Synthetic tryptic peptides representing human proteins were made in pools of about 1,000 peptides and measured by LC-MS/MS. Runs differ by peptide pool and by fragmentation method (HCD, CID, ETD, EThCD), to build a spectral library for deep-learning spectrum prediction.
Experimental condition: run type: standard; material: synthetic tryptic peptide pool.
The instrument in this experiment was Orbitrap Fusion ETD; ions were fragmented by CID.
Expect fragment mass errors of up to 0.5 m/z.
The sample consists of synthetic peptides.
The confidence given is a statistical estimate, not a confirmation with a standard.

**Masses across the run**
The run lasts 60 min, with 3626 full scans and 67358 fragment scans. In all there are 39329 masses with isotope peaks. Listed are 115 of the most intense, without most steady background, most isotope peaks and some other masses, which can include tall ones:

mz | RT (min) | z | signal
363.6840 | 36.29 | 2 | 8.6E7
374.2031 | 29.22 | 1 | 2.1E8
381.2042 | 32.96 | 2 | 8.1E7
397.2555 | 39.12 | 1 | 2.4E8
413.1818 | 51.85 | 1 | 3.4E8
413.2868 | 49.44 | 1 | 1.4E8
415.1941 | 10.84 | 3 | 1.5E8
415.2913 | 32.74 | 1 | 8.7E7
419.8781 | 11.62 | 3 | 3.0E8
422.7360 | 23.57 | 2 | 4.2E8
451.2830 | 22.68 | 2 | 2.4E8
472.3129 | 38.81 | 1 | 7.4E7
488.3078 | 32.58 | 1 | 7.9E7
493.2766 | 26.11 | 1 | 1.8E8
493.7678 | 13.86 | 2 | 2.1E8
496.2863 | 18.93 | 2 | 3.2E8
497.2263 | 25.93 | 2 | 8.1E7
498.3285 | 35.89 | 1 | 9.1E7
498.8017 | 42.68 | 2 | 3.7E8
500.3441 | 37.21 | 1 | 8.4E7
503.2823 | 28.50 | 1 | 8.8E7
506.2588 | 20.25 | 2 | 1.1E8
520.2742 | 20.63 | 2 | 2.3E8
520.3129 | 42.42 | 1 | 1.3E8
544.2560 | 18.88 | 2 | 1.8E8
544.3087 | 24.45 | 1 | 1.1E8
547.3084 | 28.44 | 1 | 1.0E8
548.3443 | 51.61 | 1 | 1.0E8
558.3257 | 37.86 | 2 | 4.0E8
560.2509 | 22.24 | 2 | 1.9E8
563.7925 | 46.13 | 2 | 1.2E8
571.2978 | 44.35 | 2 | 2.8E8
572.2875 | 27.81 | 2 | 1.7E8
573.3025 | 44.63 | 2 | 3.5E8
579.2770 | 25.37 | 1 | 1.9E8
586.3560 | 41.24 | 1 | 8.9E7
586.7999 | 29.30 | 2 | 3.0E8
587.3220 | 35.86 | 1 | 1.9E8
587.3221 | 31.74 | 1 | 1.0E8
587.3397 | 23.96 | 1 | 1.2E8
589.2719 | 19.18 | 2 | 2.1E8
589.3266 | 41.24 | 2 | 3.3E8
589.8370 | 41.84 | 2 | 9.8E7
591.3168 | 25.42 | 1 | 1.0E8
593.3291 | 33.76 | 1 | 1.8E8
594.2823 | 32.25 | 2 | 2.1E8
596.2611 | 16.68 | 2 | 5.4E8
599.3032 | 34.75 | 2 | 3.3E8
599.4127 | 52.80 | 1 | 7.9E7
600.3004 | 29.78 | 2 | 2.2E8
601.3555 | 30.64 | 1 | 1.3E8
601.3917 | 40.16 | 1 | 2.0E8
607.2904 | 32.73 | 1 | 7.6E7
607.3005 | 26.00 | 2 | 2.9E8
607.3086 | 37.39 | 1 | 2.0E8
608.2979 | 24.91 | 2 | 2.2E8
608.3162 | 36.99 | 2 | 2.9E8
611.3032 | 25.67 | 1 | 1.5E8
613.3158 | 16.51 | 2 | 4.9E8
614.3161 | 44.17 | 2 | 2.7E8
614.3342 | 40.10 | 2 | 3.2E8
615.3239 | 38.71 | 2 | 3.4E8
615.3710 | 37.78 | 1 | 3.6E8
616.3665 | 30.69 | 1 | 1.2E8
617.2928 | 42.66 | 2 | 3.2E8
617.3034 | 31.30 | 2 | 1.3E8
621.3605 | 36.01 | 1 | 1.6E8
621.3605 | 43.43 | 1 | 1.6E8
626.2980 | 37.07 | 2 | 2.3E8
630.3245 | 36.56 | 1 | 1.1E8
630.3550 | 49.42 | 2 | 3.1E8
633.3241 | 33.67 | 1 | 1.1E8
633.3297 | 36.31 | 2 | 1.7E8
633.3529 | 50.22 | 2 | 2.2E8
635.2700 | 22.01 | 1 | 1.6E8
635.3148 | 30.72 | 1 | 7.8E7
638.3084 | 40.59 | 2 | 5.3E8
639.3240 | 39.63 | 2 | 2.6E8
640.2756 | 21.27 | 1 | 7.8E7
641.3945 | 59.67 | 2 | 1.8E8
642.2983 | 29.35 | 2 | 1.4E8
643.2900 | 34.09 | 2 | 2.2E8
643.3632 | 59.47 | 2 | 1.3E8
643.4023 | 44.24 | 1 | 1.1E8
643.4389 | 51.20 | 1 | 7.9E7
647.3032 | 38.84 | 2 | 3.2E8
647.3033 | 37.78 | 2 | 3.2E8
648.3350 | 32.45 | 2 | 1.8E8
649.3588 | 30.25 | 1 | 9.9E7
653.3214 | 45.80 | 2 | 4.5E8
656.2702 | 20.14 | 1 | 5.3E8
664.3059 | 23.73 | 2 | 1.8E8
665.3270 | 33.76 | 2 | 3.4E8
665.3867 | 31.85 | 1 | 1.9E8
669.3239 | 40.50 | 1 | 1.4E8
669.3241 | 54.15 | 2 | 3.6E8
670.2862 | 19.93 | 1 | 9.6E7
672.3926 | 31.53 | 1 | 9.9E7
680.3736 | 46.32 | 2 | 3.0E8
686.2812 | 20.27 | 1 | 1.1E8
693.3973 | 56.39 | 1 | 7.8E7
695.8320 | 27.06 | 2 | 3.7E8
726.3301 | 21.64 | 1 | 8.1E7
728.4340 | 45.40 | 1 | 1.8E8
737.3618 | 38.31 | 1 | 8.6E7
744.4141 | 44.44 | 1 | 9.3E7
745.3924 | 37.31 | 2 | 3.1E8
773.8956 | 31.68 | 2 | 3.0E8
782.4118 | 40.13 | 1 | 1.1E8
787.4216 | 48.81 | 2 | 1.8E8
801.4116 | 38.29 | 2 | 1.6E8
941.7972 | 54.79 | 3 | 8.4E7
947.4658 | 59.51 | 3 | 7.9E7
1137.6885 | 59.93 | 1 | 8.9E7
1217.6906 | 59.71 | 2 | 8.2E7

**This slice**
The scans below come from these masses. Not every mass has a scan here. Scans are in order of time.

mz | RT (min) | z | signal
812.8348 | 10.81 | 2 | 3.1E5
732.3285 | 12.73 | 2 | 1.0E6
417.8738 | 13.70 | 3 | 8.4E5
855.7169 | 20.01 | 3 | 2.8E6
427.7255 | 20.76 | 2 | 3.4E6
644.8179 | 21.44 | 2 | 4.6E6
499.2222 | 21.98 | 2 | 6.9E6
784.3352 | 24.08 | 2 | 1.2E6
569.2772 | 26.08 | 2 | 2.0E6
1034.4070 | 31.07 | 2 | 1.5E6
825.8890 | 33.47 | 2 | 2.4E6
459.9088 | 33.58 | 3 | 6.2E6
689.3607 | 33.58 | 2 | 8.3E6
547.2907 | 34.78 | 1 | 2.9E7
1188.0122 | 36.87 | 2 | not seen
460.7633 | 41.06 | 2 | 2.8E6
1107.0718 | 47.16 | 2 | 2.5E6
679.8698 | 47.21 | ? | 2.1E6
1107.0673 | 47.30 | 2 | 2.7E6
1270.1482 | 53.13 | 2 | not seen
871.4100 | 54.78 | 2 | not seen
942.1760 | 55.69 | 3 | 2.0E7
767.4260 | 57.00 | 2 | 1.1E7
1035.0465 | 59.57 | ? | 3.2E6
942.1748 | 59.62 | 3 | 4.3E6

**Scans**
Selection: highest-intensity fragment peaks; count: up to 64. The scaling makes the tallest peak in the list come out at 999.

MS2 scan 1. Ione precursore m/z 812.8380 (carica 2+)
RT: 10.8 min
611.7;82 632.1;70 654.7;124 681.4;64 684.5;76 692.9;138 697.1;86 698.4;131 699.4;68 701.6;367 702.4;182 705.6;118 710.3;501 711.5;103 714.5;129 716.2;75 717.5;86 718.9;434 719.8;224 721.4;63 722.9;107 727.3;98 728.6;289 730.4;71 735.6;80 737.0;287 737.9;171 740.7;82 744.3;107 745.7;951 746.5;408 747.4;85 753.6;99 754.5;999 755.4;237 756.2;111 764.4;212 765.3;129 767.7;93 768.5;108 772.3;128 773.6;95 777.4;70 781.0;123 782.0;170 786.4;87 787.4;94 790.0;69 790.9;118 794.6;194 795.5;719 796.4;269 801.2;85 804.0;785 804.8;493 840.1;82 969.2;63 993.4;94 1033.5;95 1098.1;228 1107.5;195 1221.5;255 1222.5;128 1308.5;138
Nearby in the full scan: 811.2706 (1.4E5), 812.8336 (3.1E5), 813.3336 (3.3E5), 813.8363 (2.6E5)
Matched peaks:
698.4  y13²⁺
718.9  b13²⁺
730.4  y7-NH3
754.5  b14²⁺
804.0  prec-H2O²⁺
993.4  b9
1107.5  y10
1221.5  b11 or y11
1308.5  y12 or b12
First choice: DNSSNGRM[Oxidation]DNNSQAV (0.99)

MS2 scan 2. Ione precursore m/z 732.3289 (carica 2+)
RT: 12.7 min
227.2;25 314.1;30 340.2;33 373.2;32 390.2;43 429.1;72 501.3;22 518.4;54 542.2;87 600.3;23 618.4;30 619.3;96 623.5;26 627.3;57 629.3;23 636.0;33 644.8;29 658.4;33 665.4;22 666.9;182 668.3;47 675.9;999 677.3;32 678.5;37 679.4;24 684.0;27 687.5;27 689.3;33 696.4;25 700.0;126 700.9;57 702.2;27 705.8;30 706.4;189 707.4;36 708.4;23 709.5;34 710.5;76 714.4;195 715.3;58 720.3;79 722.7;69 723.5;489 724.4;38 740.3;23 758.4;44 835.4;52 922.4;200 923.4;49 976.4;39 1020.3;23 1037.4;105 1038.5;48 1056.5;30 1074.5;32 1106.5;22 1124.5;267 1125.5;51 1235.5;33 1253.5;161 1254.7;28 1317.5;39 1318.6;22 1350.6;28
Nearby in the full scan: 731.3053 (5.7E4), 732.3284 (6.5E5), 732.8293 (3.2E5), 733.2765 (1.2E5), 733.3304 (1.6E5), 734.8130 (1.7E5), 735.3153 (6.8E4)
Matched peaks:
340.2  b3
373.2  y3-NH3
390.2  y3
518.4  y4
542.2  b5
619.3  y5
627.3  y11²⁺
629.3  b6
666.9  y12-H2O²⁺
675.9  y12²⁺
689.3  y6-NH3
706.4  y6
707.4  y6 13C
723.5  prec-H2O²⁺
740.3  b7-H2O
758.4  b7
835.4  y7
922.4  y8
923.4  y8 13C
1020.3  y9-NH3
1037.4  y9
1038.5  y9 13C
1056.5  b10-H2O
1074.5  b10
1106.5  y10-H2O
1124.5  y10
1125.5  y10 13C
1235.5  y11-H2O
1253.5  y11
1317.5  b12
1318.6  b12 13C
1350.6  y12
First choice: LPESDSESTQNEK (0.99)

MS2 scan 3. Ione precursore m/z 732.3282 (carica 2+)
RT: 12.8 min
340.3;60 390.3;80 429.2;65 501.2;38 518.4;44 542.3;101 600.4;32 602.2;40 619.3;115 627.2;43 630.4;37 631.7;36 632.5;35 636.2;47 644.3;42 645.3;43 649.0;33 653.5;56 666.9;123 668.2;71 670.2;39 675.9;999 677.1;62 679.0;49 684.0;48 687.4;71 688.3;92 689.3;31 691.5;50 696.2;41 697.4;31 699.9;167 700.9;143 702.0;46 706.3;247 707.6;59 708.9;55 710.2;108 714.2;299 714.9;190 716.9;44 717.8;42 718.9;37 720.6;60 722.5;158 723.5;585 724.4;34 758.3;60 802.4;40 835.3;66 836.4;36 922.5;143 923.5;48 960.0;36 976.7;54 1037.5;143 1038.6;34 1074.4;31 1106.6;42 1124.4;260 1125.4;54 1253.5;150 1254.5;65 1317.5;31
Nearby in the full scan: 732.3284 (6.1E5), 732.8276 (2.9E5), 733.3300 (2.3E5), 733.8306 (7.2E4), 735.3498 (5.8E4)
The same precursor as scan 2 and at about the same time. Shared peaks include that scan's y5, y6, y7, y8, y9, y10, y11 and y12²⁺.
Matched peaks:
340.3  b3
390.3  y3
501.2  y4-NH3
518.4  y4
542.3  b5
619.3  y5
666.9  y12-H2O²⁺
675.9  y12²⁺
688.3  y6-H2O
706.3  y6
723.5  prec-H2O²⁺
758.3  b7
835.3  y7
836.4  y7 13C
922.5  y8
923.5  y8 13C
1037.5  y9
1038.6  y9 13C
1074.4  b10
1106.6  y10-H2O
1124.4  y10
1125.4  y10 13C
1253.5  y11
1254.5  y11 13C
1317.5  b12
First choice: LPESDSESTQNEK (0.99)

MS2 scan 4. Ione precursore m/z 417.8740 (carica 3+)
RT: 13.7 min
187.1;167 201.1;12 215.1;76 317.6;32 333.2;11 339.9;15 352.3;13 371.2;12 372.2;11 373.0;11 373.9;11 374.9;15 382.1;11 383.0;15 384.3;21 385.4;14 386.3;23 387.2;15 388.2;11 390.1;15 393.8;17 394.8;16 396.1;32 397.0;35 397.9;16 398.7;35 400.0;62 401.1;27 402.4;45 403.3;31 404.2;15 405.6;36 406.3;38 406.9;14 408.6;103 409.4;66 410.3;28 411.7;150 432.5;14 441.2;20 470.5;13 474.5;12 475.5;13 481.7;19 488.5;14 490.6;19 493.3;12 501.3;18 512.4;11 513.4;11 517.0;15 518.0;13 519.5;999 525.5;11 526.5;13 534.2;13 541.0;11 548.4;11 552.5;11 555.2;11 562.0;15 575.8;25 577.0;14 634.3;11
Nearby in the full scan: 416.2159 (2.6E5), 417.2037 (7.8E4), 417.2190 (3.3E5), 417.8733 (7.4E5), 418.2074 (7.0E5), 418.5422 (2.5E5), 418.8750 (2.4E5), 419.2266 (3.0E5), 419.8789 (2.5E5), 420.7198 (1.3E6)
Matched peaks:
187.1  a2
215.1  b2
386.3  y3
441.2  y7²⁺
519.5  y9²⁺
575.8  y10²⁺
First choice: TLGVQHDDNPR (0.99)

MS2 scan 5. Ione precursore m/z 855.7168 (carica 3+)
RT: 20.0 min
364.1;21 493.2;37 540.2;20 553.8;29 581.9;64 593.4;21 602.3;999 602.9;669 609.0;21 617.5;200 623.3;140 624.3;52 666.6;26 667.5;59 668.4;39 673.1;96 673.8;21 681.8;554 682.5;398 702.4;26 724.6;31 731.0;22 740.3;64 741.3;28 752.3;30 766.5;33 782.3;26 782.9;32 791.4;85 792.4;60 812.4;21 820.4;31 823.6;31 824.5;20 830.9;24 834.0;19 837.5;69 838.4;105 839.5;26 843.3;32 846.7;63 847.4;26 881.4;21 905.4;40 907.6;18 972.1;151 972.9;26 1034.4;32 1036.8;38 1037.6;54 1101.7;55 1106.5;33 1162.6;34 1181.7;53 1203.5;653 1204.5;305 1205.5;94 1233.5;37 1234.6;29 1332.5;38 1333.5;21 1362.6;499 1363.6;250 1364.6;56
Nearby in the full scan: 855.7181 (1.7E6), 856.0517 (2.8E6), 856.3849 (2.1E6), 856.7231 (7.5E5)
Matched peaks:
364.1  y3
493.2  y4
581.9  b11²⁺
602.3  y10²⁺
617.5  b12²⁺
623.3  b6
624.3  b6 13C
673.1  b13-H2O²⁺
681.8  b13²⁺
752.3  y6
766.5  y13²⁺
830.9  y14²⁺
881.4  y7
905.4  b9
972.1  y17²⁺
1034.4  b10
1101.7  b20²⁺
1106.5  y9
1162.6  b11
1181.7  b21²⁺
1203.5  y10
1204.5  y10 13C
1233.5  b12
1234.6  b12 13C
1332.5  y11
1333.5  y11 13C
1362.6  b13
1363.6  b13 13C
First choice: LATHAEPGQEQAEPPQEC[Carbamidomethyl]VEC[Carbamidomethyl]GK (0.99)

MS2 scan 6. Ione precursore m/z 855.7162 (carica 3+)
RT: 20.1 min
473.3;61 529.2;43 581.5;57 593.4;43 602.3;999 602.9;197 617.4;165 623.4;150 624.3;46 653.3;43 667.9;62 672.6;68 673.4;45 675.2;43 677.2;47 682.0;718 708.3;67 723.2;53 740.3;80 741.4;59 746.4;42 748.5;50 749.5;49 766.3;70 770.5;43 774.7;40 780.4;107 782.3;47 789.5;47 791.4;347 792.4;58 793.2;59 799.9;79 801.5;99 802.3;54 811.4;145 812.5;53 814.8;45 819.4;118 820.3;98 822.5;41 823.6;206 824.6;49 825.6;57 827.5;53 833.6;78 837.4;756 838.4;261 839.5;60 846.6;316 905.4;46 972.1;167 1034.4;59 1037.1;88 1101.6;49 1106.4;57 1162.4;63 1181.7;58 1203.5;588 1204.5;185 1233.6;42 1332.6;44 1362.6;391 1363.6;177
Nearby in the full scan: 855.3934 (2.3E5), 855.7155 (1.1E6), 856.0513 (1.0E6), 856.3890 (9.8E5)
Same precursor as scan 5 and at about the same time. Shared peaks include scan 5's b13²⁺, b20²⁺, y9, y10, y10²⁺, y11, y13²⁺ and y17²⁺.
Matched peaks:
602.3  y10²⁺
617.4  b12²⁺
623.4  b6
624.3  b6 13C
682.0  b13²⁺
766.3  y13²⁺
905.4  b9
972.1  y17²⁺
1034.4  b10
1037.1  b19²⁺
1101.6  b20²⁺
1106.4  y9
1203.5  y10
1204.5  y10 13C
1233.6  b12
1332.6  y11
1362.6  b13
1363.6  b13 13C
First choice: LATHAEPGQEQAEPPQEC[Carbamidomethyl]VEC[Carbamidomethyl]GK (0.90)

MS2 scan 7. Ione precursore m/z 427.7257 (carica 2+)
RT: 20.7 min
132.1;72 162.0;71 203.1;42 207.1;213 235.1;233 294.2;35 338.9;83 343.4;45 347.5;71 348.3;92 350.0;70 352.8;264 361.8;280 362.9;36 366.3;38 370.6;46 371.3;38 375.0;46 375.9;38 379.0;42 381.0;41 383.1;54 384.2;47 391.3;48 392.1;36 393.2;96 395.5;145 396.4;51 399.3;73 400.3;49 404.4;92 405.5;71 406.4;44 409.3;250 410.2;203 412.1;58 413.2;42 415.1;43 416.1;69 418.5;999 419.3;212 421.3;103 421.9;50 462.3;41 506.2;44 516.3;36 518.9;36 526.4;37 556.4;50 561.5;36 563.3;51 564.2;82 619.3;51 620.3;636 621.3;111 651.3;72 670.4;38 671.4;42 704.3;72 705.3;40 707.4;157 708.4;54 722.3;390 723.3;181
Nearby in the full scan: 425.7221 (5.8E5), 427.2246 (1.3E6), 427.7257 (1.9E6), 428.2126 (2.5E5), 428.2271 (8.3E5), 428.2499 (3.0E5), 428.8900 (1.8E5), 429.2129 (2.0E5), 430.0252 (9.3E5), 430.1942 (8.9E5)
Matched peaks:
207.1  a2
235.1  b2
294.2  y2
393.2  y3
418.5  prec-H2O²⁺
462.3  b5
506.2  y4
563.3  y5
620.3  y6
621.3  y6 13C
707.4  y7
First choice: FSGGIVM[Oxidation]K (0.99)

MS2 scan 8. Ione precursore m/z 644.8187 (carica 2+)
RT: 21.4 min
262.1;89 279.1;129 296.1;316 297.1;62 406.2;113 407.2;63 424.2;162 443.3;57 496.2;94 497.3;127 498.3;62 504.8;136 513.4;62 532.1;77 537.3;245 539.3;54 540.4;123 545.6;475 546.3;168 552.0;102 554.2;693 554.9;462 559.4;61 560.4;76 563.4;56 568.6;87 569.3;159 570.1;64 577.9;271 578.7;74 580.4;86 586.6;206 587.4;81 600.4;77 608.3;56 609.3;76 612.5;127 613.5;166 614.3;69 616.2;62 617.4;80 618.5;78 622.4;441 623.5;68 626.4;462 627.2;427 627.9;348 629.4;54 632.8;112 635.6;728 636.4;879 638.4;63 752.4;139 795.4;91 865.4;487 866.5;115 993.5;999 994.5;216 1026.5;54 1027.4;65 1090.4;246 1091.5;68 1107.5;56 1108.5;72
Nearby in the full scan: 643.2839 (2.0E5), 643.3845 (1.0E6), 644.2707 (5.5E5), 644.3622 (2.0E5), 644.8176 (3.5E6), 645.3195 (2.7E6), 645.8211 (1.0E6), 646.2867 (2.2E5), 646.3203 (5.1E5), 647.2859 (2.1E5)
Matched peaks:
279.1  y2-NH3
296.1  y2
406.2  y3-H2O
424.2  y3
497.3  b10²⁺
537.3  y4
554.2  b11²⁺
635.6  prec-H2O²⁺
638.4  b7
752.4  b8
795.4  y7
865.4  b9
866.5  b9 13C
993.5  b10
994.5  b10 13C
1090.4  y10
1091.5  y10 13C
1107.5  b11
First choice: VVSAHGSNLQNY (0.99)

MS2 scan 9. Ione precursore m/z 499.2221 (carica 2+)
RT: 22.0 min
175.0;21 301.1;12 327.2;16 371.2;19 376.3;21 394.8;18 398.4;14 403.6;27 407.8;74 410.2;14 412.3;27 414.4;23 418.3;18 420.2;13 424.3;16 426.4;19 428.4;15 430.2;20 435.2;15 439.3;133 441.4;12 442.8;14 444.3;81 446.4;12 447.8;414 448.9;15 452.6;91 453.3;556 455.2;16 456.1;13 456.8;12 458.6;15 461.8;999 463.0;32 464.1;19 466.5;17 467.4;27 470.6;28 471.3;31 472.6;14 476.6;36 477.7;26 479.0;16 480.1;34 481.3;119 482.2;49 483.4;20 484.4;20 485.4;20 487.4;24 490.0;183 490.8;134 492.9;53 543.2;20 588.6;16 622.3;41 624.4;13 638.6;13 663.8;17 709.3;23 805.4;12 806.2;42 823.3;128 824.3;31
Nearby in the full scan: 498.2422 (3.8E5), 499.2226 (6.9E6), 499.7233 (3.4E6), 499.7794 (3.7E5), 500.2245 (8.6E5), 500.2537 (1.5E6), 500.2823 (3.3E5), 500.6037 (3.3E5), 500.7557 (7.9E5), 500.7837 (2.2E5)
Matched peaks:
376.3  y4
461.8  b8²⁺
490.0  prec-H2O²⁺
622.3  b5
709.3  b6
823.3  y7 or b7
First choice: SSHFYSNVG (0.98)

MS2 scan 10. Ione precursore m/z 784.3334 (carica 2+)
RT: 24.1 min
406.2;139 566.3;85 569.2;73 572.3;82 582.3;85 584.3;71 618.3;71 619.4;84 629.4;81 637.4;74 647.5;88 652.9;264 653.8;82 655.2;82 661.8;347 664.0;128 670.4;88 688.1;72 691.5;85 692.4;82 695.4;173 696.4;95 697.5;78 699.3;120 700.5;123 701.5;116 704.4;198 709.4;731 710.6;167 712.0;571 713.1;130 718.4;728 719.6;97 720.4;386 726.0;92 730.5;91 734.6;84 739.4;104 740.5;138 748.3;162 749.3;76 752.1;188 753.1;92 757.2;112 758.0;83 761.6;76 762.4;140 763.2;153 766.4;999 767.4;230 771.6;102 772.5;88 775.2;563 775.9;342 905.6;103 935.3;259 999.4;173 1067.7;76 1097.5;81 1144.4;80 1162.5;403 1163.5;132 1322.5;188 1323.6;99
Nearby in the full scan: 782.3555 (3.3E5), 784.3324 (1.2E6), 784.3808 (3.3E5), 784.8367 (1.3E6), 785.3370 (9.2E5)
Matched peaks:
406.2  y3
569.2  y4
661.8  b11²⁺
670.4  y5
718.4  b12²⁺
775.2  prec-H2O²⁺
935.3  y7
999.4  b9
1144.4  b10-H2O
1162.5  b10
1163.5  b10 13C
1322.5  b11
1323.6  b11 13C
First choice: GSLC[Carbamidomethyl]QSHQTYC[Carbamidomethyl]LN (0.99)

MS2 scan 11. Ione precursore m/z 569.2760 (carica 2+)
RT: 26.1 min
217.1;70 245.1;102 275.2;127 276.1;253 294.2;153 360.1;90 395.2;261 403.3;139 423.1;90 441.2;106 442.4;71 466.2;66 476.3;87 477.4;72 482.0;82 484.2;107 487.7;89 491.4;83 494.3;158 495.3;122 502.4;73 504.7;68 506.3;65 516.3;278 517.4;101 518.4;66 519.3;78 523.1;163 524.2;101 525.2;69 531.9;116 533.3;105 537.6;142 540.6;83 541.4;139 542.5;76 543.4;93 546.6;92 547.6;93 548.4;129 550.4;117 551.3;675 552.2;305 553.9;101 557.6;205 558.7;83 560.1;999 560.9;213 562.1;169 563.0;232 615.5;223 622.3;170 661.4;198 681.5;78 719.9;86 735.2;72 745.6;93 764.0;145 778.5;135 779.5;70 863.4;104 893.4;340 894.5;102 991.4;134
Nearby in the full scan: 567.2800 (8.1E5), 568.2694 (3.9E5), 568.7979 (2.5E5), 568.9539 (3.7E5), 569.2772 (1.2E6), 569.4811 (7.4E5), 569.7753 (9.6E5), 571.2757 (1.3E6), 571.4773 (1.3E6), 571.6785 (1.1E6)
Matched peaks:
217.1  a2
245.1  b2
275.2  y3
360.1  b3
403.3  y4
516.3  y5
517.4  y5 13C
523.1  b4
560.1  prec-H2O²⁺
615.5  y6
622.3  b5
735.2  b6
778.5  y7
779.5  y7 13C
863.4  b7
893.4  y8
894.5  y8 13C
991.4  b9
First choice: DEDYVLQGAK (0.99)

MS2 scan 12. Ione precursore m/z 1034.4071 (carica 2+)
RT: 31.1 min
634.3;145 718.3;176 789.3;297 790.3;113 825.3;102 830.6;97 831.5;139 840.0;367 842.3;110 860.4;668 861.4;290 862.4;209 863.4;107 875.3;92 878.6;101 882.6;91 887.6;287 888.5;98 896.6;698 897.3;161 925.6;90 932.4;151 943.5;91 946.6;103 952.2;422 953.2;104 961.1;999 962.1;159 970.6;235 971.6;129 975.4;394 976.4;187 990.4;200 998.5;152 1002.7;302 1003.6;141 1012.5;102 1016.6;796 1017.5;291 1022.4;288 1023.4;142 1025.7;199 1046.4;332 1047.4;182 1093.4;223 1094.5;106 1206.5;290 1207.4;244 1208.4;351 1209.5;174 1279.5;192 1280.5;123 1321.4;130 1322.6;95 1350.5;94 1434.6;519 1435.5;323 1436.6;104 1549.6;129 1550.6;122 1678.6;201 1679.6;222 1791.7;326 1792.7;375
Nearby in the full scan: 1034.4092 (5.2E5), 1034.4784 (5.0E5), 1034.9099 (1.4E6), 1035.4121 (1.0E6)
Matched peaks:
634.3  y5
718.3  b6
789.3  b7
790.3  b7 13C
840.0  b15²⁺
842.3  b8-H2O
860.4  b8
861.4  b8 13C
862.4  y7
863.4  y7 13C
896.6  b16²⁺
961.1  b17²⁺
975.4  b9
976.4  b9 13C
1022.4  y8
1023.4  y8 13C
1025.7  prec-H2O²⁺
1046.4  b10
1047.4  b10 13C
1093.4  y9
1094.5  y9 13C
1206.5  b11
1207.4  b11 13C
1208.4  y10
1209.5  y10 13C
1279.5  y11
1280.5  y11 13C
1321.4  b12
1322.6  b12 13C
1350.5  y12
1434.6  b13
1435.5  b13 13C
1549.6  b14
1550.6  b14 13C
1678.6  b15
1679.6  b15 13C
1791.7  b16
1792.7  b16 13C
First choice: HSYSQDAADAC[Carbamidomethyl]DIDEIEE (0.99)

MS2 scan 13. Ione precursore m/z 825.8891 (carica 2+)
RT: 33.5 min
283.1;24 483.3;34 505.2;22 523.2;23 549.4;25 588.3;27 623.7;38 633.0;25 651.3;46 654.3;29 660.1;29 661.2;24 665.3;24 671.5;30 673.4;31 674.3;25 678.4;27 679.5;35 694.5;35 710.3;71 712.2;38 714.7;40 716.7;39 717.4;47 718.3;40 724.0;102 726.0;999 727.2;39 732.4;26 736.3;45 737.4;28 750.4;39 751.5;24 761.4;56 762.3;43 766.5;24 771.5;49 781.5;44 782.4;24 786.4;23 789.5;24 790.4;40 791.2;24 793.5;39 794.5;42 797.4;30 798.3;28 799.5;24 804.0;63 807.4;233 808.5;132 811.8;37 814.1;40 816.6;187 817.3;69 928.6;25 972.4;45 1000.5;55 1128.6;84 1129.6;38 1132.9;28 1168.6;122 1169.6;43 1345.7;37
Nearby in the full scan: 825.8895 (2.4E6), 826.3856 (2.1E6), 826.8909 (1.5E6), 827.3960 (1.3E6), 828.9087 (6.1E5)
Matched peaks:
483.3  b5
505.2  y4-H2O
523.2  y4
651.3  y5
679.5  b7
724.0  b14²⁺
726.0  y13²⁺
790.4  y14²⁺
972.4  y8
1000.5  b10
1128.6  b11
1129.6  b11 13C
1168.6  y10
1169.6  y10 13C
1345.7  b13
First choice: AEPGQPVHALQGC[Carbamidomethyl]TW (0.99)

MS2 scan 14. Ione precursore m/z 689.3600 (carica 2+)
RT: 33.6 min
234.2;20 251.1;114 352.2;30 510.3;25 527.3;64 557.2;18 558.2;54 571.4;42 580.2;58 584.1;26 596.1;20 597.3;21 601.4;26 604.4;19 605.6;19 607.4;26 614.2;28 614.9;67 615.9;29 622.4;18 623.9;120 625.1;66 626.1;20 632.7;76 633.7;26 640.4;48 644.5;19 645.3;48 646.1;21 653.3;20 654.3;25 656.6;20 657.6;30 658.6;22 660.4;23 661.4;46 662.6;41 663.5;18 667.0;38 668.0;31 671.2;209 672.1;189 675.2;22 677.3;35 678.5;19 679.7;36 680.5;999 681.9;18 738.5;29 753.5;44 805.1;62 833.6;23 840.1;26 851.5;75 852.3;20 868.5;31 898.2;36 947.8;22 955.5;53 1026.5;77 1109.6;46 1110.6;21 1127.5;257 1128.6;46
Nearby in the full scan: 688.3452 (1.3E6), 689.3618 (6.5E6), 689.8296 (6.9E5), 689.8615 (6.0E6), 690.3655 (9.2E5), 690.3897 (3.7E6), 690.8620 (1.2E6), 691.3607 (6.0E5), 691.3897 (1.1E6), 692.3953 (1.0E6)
Matched peaks:
251.1  b2
352.2  b3
510.3  b5
527.3  y5
597.3  a6
623.9  b12²⁺ or y12-H2O²⁺
640.4  y6
680.5  prec-H2O²⁺
738.5  b7
753.5  y7
851.5  b8
852.3  b8 13C
868.5  y8
955.5  y9
1026.5  y10
1109.6  y11-H2O
1127.5  y11
1128.6  y11 13C
First choice: LHTASDLLGNHSL (0.99)

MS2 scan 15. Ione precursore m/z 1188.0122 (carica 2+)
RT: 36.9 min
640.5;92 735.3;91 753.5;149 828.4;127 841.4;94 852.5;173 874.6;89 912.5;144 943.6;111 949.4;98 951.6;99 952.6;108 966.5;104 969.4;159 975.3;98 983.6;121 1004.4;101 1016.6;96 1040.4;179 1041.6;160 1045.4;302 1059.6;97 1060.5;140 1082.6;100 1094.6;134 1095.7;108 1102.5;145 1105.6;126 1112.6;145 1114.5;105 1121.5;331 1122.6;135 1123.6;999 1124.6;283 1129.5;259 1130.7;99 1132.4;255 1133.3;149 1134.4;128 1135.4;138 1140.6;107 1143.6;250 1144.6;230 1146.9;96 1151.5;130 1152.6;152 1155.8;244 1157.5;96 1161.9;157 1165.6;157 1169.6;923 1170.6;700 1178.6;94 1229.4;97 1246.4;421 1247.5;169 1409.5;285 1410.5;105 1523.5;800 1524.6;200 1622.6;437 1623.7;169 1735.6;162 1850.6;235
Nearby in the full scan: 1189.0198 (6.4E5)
Matched peaks:
735.3  b8-H2O
753.5  b8
828.4  y7
852.5  b9
949.4  b10-NH3
966.5  b10
1045.4  y9
1060.5  y19²⁺
1112.6  b11-NH3
1129.5  b11
1130.7  b11 13C
1132.4  y10
1133.3  y10 13C
1229.4  y11-NH3
1246.4  y11
1247.5  y11 13C
1409.5  y12
1410.5  y12 13C
1523.5  y13
1524.6  y13 13C
1622.6  y14
1623.7  y14 13C
1735.6  y15
1850.6  y16
First choice: SPALGVDIVNYNSGC[Carbamidomethyl]NENEADH (0.99)

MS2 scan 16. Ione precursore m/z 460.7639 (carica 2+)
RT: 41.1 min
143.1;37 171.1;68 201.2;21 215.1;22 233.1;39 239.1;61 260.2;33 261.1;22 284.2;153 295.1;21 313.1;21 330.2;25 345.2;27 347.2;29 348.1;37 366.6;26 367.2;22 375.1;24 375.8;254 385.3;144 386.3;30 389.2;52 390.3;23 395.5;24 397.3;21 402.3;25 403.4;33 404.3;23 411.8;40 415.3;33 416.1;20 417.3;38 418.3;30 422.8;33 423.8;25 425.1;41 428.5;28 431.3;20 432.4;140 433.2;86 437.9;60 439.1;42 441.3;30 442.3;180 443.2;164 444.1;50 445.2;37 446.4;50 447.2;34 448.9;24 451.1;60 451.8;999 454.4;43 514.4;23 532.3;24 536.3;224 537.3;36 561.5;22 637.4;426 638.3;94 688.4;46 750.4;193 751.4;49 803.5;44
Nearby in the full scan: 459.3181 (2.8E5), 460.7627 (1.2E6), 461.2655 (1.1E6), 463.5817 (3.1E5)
Matched peaks:
143.1  a2
171.1  b2
215.1  y2-H2O
233.1  y2
284.2  b3
367.2  b4-H2O
375.8  y6²⁺
385.3  b4
386.3  b4 13C
389.2  y3
432.4  y7²⁺
451.8  prec-H2O²⁺
514.4  b5-H2O
532.3  b5
536.3  y4
537.3  y4 13C
637.4  y5
638.3  y5 13C
688.4  b6
750.4  y6
751.4  y6 13C
803.5  b7
First choice: GLLTFRDV (0.70); or LGLTFDRV (0.30)

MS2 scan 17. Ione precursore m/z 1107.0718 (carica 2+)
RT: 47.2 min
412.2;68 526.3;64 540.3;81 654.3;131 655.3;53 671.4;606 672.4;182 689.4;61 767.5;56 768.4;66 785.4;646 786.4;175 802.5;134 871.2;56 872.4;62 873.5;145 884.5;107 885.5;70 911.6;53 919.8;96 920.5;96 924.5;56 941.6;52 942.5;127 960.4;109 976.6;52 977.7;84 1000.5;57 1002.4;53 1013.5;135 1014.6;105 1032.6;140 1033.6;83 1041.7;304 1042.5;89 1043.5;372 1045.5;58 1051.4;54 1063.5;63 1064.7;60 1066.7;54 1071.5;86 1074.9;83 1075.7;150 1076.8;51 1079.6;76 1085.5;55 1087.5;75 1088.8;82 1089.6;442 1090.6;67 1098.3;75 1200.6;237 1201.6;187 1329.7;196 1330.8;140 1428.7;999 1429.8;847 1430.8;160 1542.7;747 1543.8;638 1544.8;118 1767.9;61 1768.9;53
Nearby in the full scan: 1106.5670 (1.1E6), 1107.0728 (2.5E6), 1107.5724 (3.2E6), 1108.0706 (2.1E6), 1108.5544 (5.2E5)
Matched peaks:
654.3  y6-NH3
655.3  y6-NH3 13C
671.4  y6
672.4  y6 13C
767.5  y7-H2O
768.4  y7-NH3
785.4  y7
884.5  y8 or b15²⁺
941.6  y16-H2O²⁺
977.7  b17²⁺
1013.5  y9
1014.6  y9 13C
1041.7  b18²⁺
1087.5  b9
1200.6  b10
1201.6  b10 13C
1329.7  b11
1330.8  b11 13C
1428.7  b12
1429.8  b12 13C
1542.7  b13
1543.8  b13 13C
1767.9  b15
First choice: VTLIQM[Oxidation]THFLEVNPQADQL (0.99)

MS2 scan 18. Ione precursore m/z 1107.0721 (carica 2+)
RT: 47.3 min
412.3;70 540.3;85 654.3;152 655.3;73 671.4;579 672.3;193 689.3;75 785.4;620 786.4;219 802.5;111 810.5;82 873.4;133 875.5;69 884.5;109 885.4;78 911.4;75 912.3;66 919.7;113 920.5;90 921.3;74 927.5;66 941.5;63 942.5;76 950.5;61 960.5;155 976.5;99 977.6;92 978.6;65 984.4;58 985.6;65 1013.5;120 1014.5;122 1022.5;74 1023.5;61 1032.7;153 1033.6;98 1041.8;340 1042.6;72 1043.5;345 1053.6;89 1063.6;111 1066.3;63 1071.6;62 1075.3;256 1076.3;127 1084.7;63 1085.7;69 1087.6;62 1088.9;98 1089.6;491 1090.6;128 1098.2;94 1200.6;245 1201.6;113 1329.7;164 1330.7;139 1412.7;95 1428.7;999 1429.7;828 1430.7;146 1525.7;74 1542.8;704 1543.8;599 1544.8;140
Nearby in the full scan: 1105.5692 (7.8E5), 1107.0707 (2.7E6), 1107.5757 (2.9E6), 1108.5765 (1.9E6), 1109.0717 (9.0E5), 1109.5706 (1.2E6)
Same precursor as scan 17 and at about the same time. Shared peaks include scan 17's b10, b11, b12, b13, b18²⁺, y6, y7 and y9.
Matched peaks:
654.3  y6-NH3
655.3  y6-NH3 13C
671.4  y6
672.3  y6 13C
785.4  y7
884.5  y8
885.4  y8 13C
941.5  y16-H2O²⁺
950.5  y16²⁺
1013.5  y9
1041.8  b18²⁺
1087.6  b9
1098.2  prec-H2O²⁺
1200.6  b10
1201.6  b10 13C
1329.7  b11
1330.7  b11 13C
1428.7  b12
1429.7  b12 13C
1525.7  b13-NH3
1542.8  b13
1543.8  b13 13C
First choice: VTLIQM[Oxidation]THFLEVNPQADQL (0.99)

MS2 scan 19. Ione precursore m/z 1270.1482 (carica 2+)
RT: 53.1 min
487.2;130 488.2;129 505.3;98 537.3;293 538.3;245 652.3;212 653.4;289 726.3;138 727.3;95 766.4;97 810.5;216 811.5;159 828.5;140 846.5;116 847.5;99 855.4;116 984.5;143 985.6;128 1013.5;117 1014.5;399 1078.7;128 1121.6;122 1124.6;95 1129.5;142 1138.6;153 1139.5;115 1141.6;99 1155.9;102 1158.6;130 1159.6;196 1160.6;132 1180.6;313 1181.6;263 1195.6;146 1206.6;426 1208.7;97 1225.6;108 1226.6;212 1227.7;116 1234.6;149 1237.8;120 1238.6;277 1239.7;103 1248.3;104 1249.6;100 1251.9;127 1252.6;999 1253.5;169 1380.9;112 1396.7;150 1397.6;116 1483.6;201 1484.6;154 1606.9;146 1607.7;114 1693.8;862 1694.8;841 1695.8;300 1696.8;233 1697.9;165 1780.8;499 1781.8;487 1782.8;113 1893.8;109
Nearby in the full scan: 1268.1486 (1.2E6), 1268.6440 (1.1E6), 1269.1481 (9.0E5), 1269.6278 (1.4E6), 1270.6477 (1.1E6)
Matched peaks:
505.3  a6
726.3  y5
828.5  b9-H2O
846.5  b9
855.4  y6
984.5  y7
1141.6  y20²⁺
1180.6  y9
1181.6  y9 13C
1249.6  y10-H2O
1396.7  y11
1397.6  y11 13C
1483.6  y12
1484.6  y12 13C
1693.8  y14
1694.8  y14 13C
1780.8  y15
1781.8  y15 13C
1893.8  y16
First choice: GVTSTSLLSPLSESPVEEFQYIR (0.90)

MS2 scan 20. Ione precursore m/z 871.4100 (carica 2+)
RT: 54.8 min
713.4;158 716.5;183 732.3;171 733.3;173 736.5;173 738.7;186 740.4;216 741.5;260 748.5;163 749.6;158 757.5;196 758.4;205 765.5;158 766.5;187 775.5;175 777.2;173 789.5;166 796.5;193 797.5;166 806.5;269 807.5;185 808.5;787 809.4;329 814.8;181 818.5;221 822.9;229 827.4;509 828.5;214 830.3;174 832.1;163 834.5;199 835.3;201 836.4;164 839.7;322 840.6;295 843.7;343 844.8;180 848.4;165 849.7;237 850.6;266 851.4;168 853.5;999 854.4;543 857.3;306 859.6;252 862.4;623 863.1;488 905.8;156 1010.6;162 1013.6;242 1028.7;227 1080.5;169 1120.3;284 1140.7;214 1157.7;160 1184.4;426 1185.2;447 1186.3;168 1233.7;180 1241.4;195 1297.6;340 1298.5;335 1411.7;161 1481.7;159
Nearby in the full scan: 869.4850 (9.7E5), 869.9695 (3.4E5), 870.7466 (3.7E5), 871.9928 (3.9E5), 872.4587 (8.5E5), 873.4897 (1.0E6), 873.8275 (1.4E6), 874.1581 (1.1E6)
Matched peaks:
732.3  y6
741.5  y13²⁺
862.4  prec-H2O²⁺
1080.5  y9
1157.7  b10
1297.6  y11
1298.5  y11 13C
1481.7  y13
First choice: M[Oxidation]IALGC[Carbamidomethyl]SNFFGSFFK (0.35); or something unlisted (0.65)

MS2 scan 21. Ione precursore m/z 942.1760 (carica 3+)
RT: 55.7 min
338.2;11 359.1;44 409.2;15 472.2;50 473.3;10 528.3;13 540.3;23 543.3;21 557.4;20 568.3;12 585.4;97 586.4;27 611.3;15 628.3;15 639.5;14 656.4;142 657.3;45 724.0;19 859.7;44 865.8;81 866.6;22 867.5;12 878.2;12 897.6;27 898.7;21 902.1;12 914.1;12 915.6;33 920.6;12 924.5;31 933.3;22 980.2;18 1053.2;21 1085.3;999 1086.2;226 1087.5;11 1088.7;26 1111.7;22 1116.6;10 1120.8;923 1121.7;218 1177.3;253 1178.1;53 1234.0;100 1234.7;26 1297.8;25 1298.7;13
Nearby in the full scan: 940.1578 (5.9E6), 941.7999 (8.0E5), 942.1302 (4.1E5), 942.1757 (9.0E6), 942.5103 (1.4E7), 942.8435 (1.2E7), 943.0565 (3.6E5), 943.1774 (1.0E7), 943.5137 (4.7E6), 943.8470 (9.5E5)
Matched peaks:
359.1  b3
472.2  b4
473.3  b4 13C
557.4  a5
585.4  b5
586.4  b5 13C
656.4  y6 or b6
865.8  y23³⁺ or y15²⁺
897.6  y8
915.6  y16²⁺
1085.3  y19²⁺ or b19²⁺
1111.7  y20-H2O²⁺
1120.8  y20²⁺
1177.3  y21²⁺
1234.0  y22²⁺
1297.8  y23²⁺
First choice: MVQLIAPLEVM[Oxidation]WNEAADLKPLALSR (0.90)

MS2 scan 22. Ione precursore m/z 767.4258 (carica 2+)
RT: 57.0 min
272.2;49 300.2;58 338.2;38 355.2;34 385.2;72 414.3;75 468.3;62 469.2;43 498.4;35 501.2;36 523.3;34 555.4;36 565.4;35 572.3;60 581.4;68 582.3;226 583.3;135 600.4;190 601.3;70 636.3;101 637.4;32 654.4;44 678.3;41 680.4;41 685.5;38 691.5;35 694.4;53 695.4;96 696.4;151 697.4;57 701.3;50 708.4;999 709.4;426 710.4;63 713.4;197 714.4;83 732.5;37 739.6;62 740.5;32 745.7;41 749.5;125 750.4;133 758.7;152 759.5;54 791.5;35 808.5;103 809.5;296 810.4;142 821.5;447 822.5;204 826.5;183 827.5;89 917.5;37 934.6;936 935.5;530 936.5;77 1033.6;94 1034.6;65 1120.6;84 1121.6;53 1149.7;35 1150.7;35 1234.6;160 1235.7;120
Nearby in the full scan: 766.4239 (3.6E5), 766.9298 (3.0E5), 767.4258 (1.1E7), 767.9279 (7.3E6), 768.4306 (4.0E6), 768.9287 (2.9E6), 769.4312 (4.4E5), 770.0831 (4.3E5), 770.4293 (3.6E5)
Matched peaks:
272.2  a2
300.2  b2
385.2  y3
414.3  b3
498.4  y4
501.2  b4
572.3  a5
582.3  b5-H2O
600.4  b5
601.3  b5 13C
695.4  b6-H2O
696.4  b6-NH3
697.4  b6-NH3 13C
708.4  y6
709.4  y6 13C
713.4  b6
714.4  b6 13C
758.7  prec-H2O²⁺
808.5  b7-H2O
809.5  b7-NH3
810.4  b7-NH3 13C
821.5  y7
822.5  y7 13C
826.5  b7
827.5  b7 13C
917.5  y8-NH3
934.6  y8
935.5  y8 13C
1033.6  y9
1034.6  y9 13C
1120.6  y10
1121.6  y10 13C
1149.7  b10
1234.6  y11
1235.7  y11 13C
First choice: WLNSVLLPLLHND (0.99)

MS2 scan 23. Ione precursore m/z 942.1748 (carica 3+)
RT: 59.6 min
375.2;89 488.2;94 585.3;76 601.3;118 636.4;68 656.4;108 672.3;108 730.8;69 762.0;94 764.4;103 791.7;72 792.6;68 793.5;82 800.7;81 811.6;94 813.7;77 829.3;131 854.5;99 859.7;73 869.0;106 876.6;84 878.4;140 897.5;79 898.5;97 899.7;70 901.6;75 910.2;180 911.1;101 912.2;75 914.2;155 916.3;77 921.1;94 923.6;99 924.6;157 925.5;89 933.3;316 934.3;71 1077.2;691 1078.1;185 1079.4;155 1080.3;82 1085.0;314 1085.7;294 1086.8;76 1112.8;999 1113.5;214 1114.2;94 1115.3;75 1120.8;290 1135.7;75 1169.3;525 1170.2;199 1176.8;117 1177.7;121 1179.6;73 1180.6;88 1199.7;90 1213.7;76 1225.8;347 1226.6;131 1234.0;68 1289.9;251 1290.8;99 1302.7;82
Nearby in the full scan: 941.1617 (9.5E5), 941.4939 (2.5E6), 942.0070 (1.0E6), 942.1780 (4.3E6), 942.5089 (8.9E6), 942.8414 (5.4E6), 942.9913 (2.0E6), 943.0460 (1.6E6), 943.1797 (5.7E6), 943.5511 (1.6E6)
Matched peaks:
375.2  y3 or b3
488.2  b4
601.3  b5
656.4  y6
672.3  b6
897.5  y8
1077.2  y19²⁺
1085.0  b19²⁺
1112.8  y20²⁺
1169.3  y21²⁺
1213.7  a11
1225.8  y22²⁺ or b22²⁺
1289.9  y23²⁺
First choice: M[Oxidation]VQLIAPLEVMWNEAADLKPLALSR (0.90)

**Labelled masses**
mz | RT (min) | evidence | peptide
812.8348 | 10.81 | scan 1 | DNSSNGRM[Oxidation]DNNSQAV
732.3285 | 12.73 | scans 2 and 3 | LPESDSESTQNEK
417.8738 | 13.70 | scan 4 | TLGVQHDDNPR
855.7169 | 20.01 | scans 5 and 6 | LATHAEPGQEQAEPPQEC[Carbamidomethyl]VEC[Carbamidomethyl]GK
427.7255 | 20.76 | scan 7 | FSGGIVM[Oxidation]K
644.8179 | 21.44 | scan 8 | VVSAHGSNLQNY
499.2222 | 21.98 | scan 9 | SSHFYSNVG
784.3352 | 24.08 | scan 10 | GSLC[Carbamidomethyl]QSHQTYC[Carbamidomethyl]LN
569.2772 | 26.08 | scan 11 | DEDYVLQGAK
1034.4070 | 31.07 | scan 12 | HSYSQDAADAC[Carbamidomethyl]DIDEIEE
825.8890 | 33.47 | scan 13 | AEPGQPVHALQGC[Carbamidomethyl]TW
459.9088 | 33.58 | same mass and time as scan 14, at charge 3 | LHTASDLLGNHSL
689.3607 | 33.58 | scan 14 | LHTASDLLGNHSL
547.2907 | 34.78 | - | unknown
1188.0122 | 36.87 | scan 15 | SPALGVDIVNYNSGC[Carbamidomethyl]NENEADH
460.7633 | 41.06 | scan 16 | GLLTFRDV (uncertain)
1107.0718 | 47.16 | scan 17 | VTLIQM[Oxidation]THFLEVNPQADQL
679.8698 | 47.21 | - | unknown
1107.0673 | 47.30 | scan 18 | VTLIQM[Oxidation]THFLEVNPQADQL
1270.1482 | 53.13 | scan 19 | GVTSTSLLSPLSESPVEEFQYIR
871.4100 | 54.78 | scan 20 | M[Oxidation]IALGC[Carbamidomethyl]SNFFGSFFK (only a guess)
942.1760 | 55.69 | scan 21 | MVQLIAPLEVM[Oxidation]WNEAADLKPLALSR
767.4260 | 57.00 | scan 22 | WLNSVLLPLLHND
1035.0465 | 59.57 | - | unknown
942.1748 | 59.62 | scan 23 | M[Oxidation]VQLIAPLEVMWNEAADLKPLALSR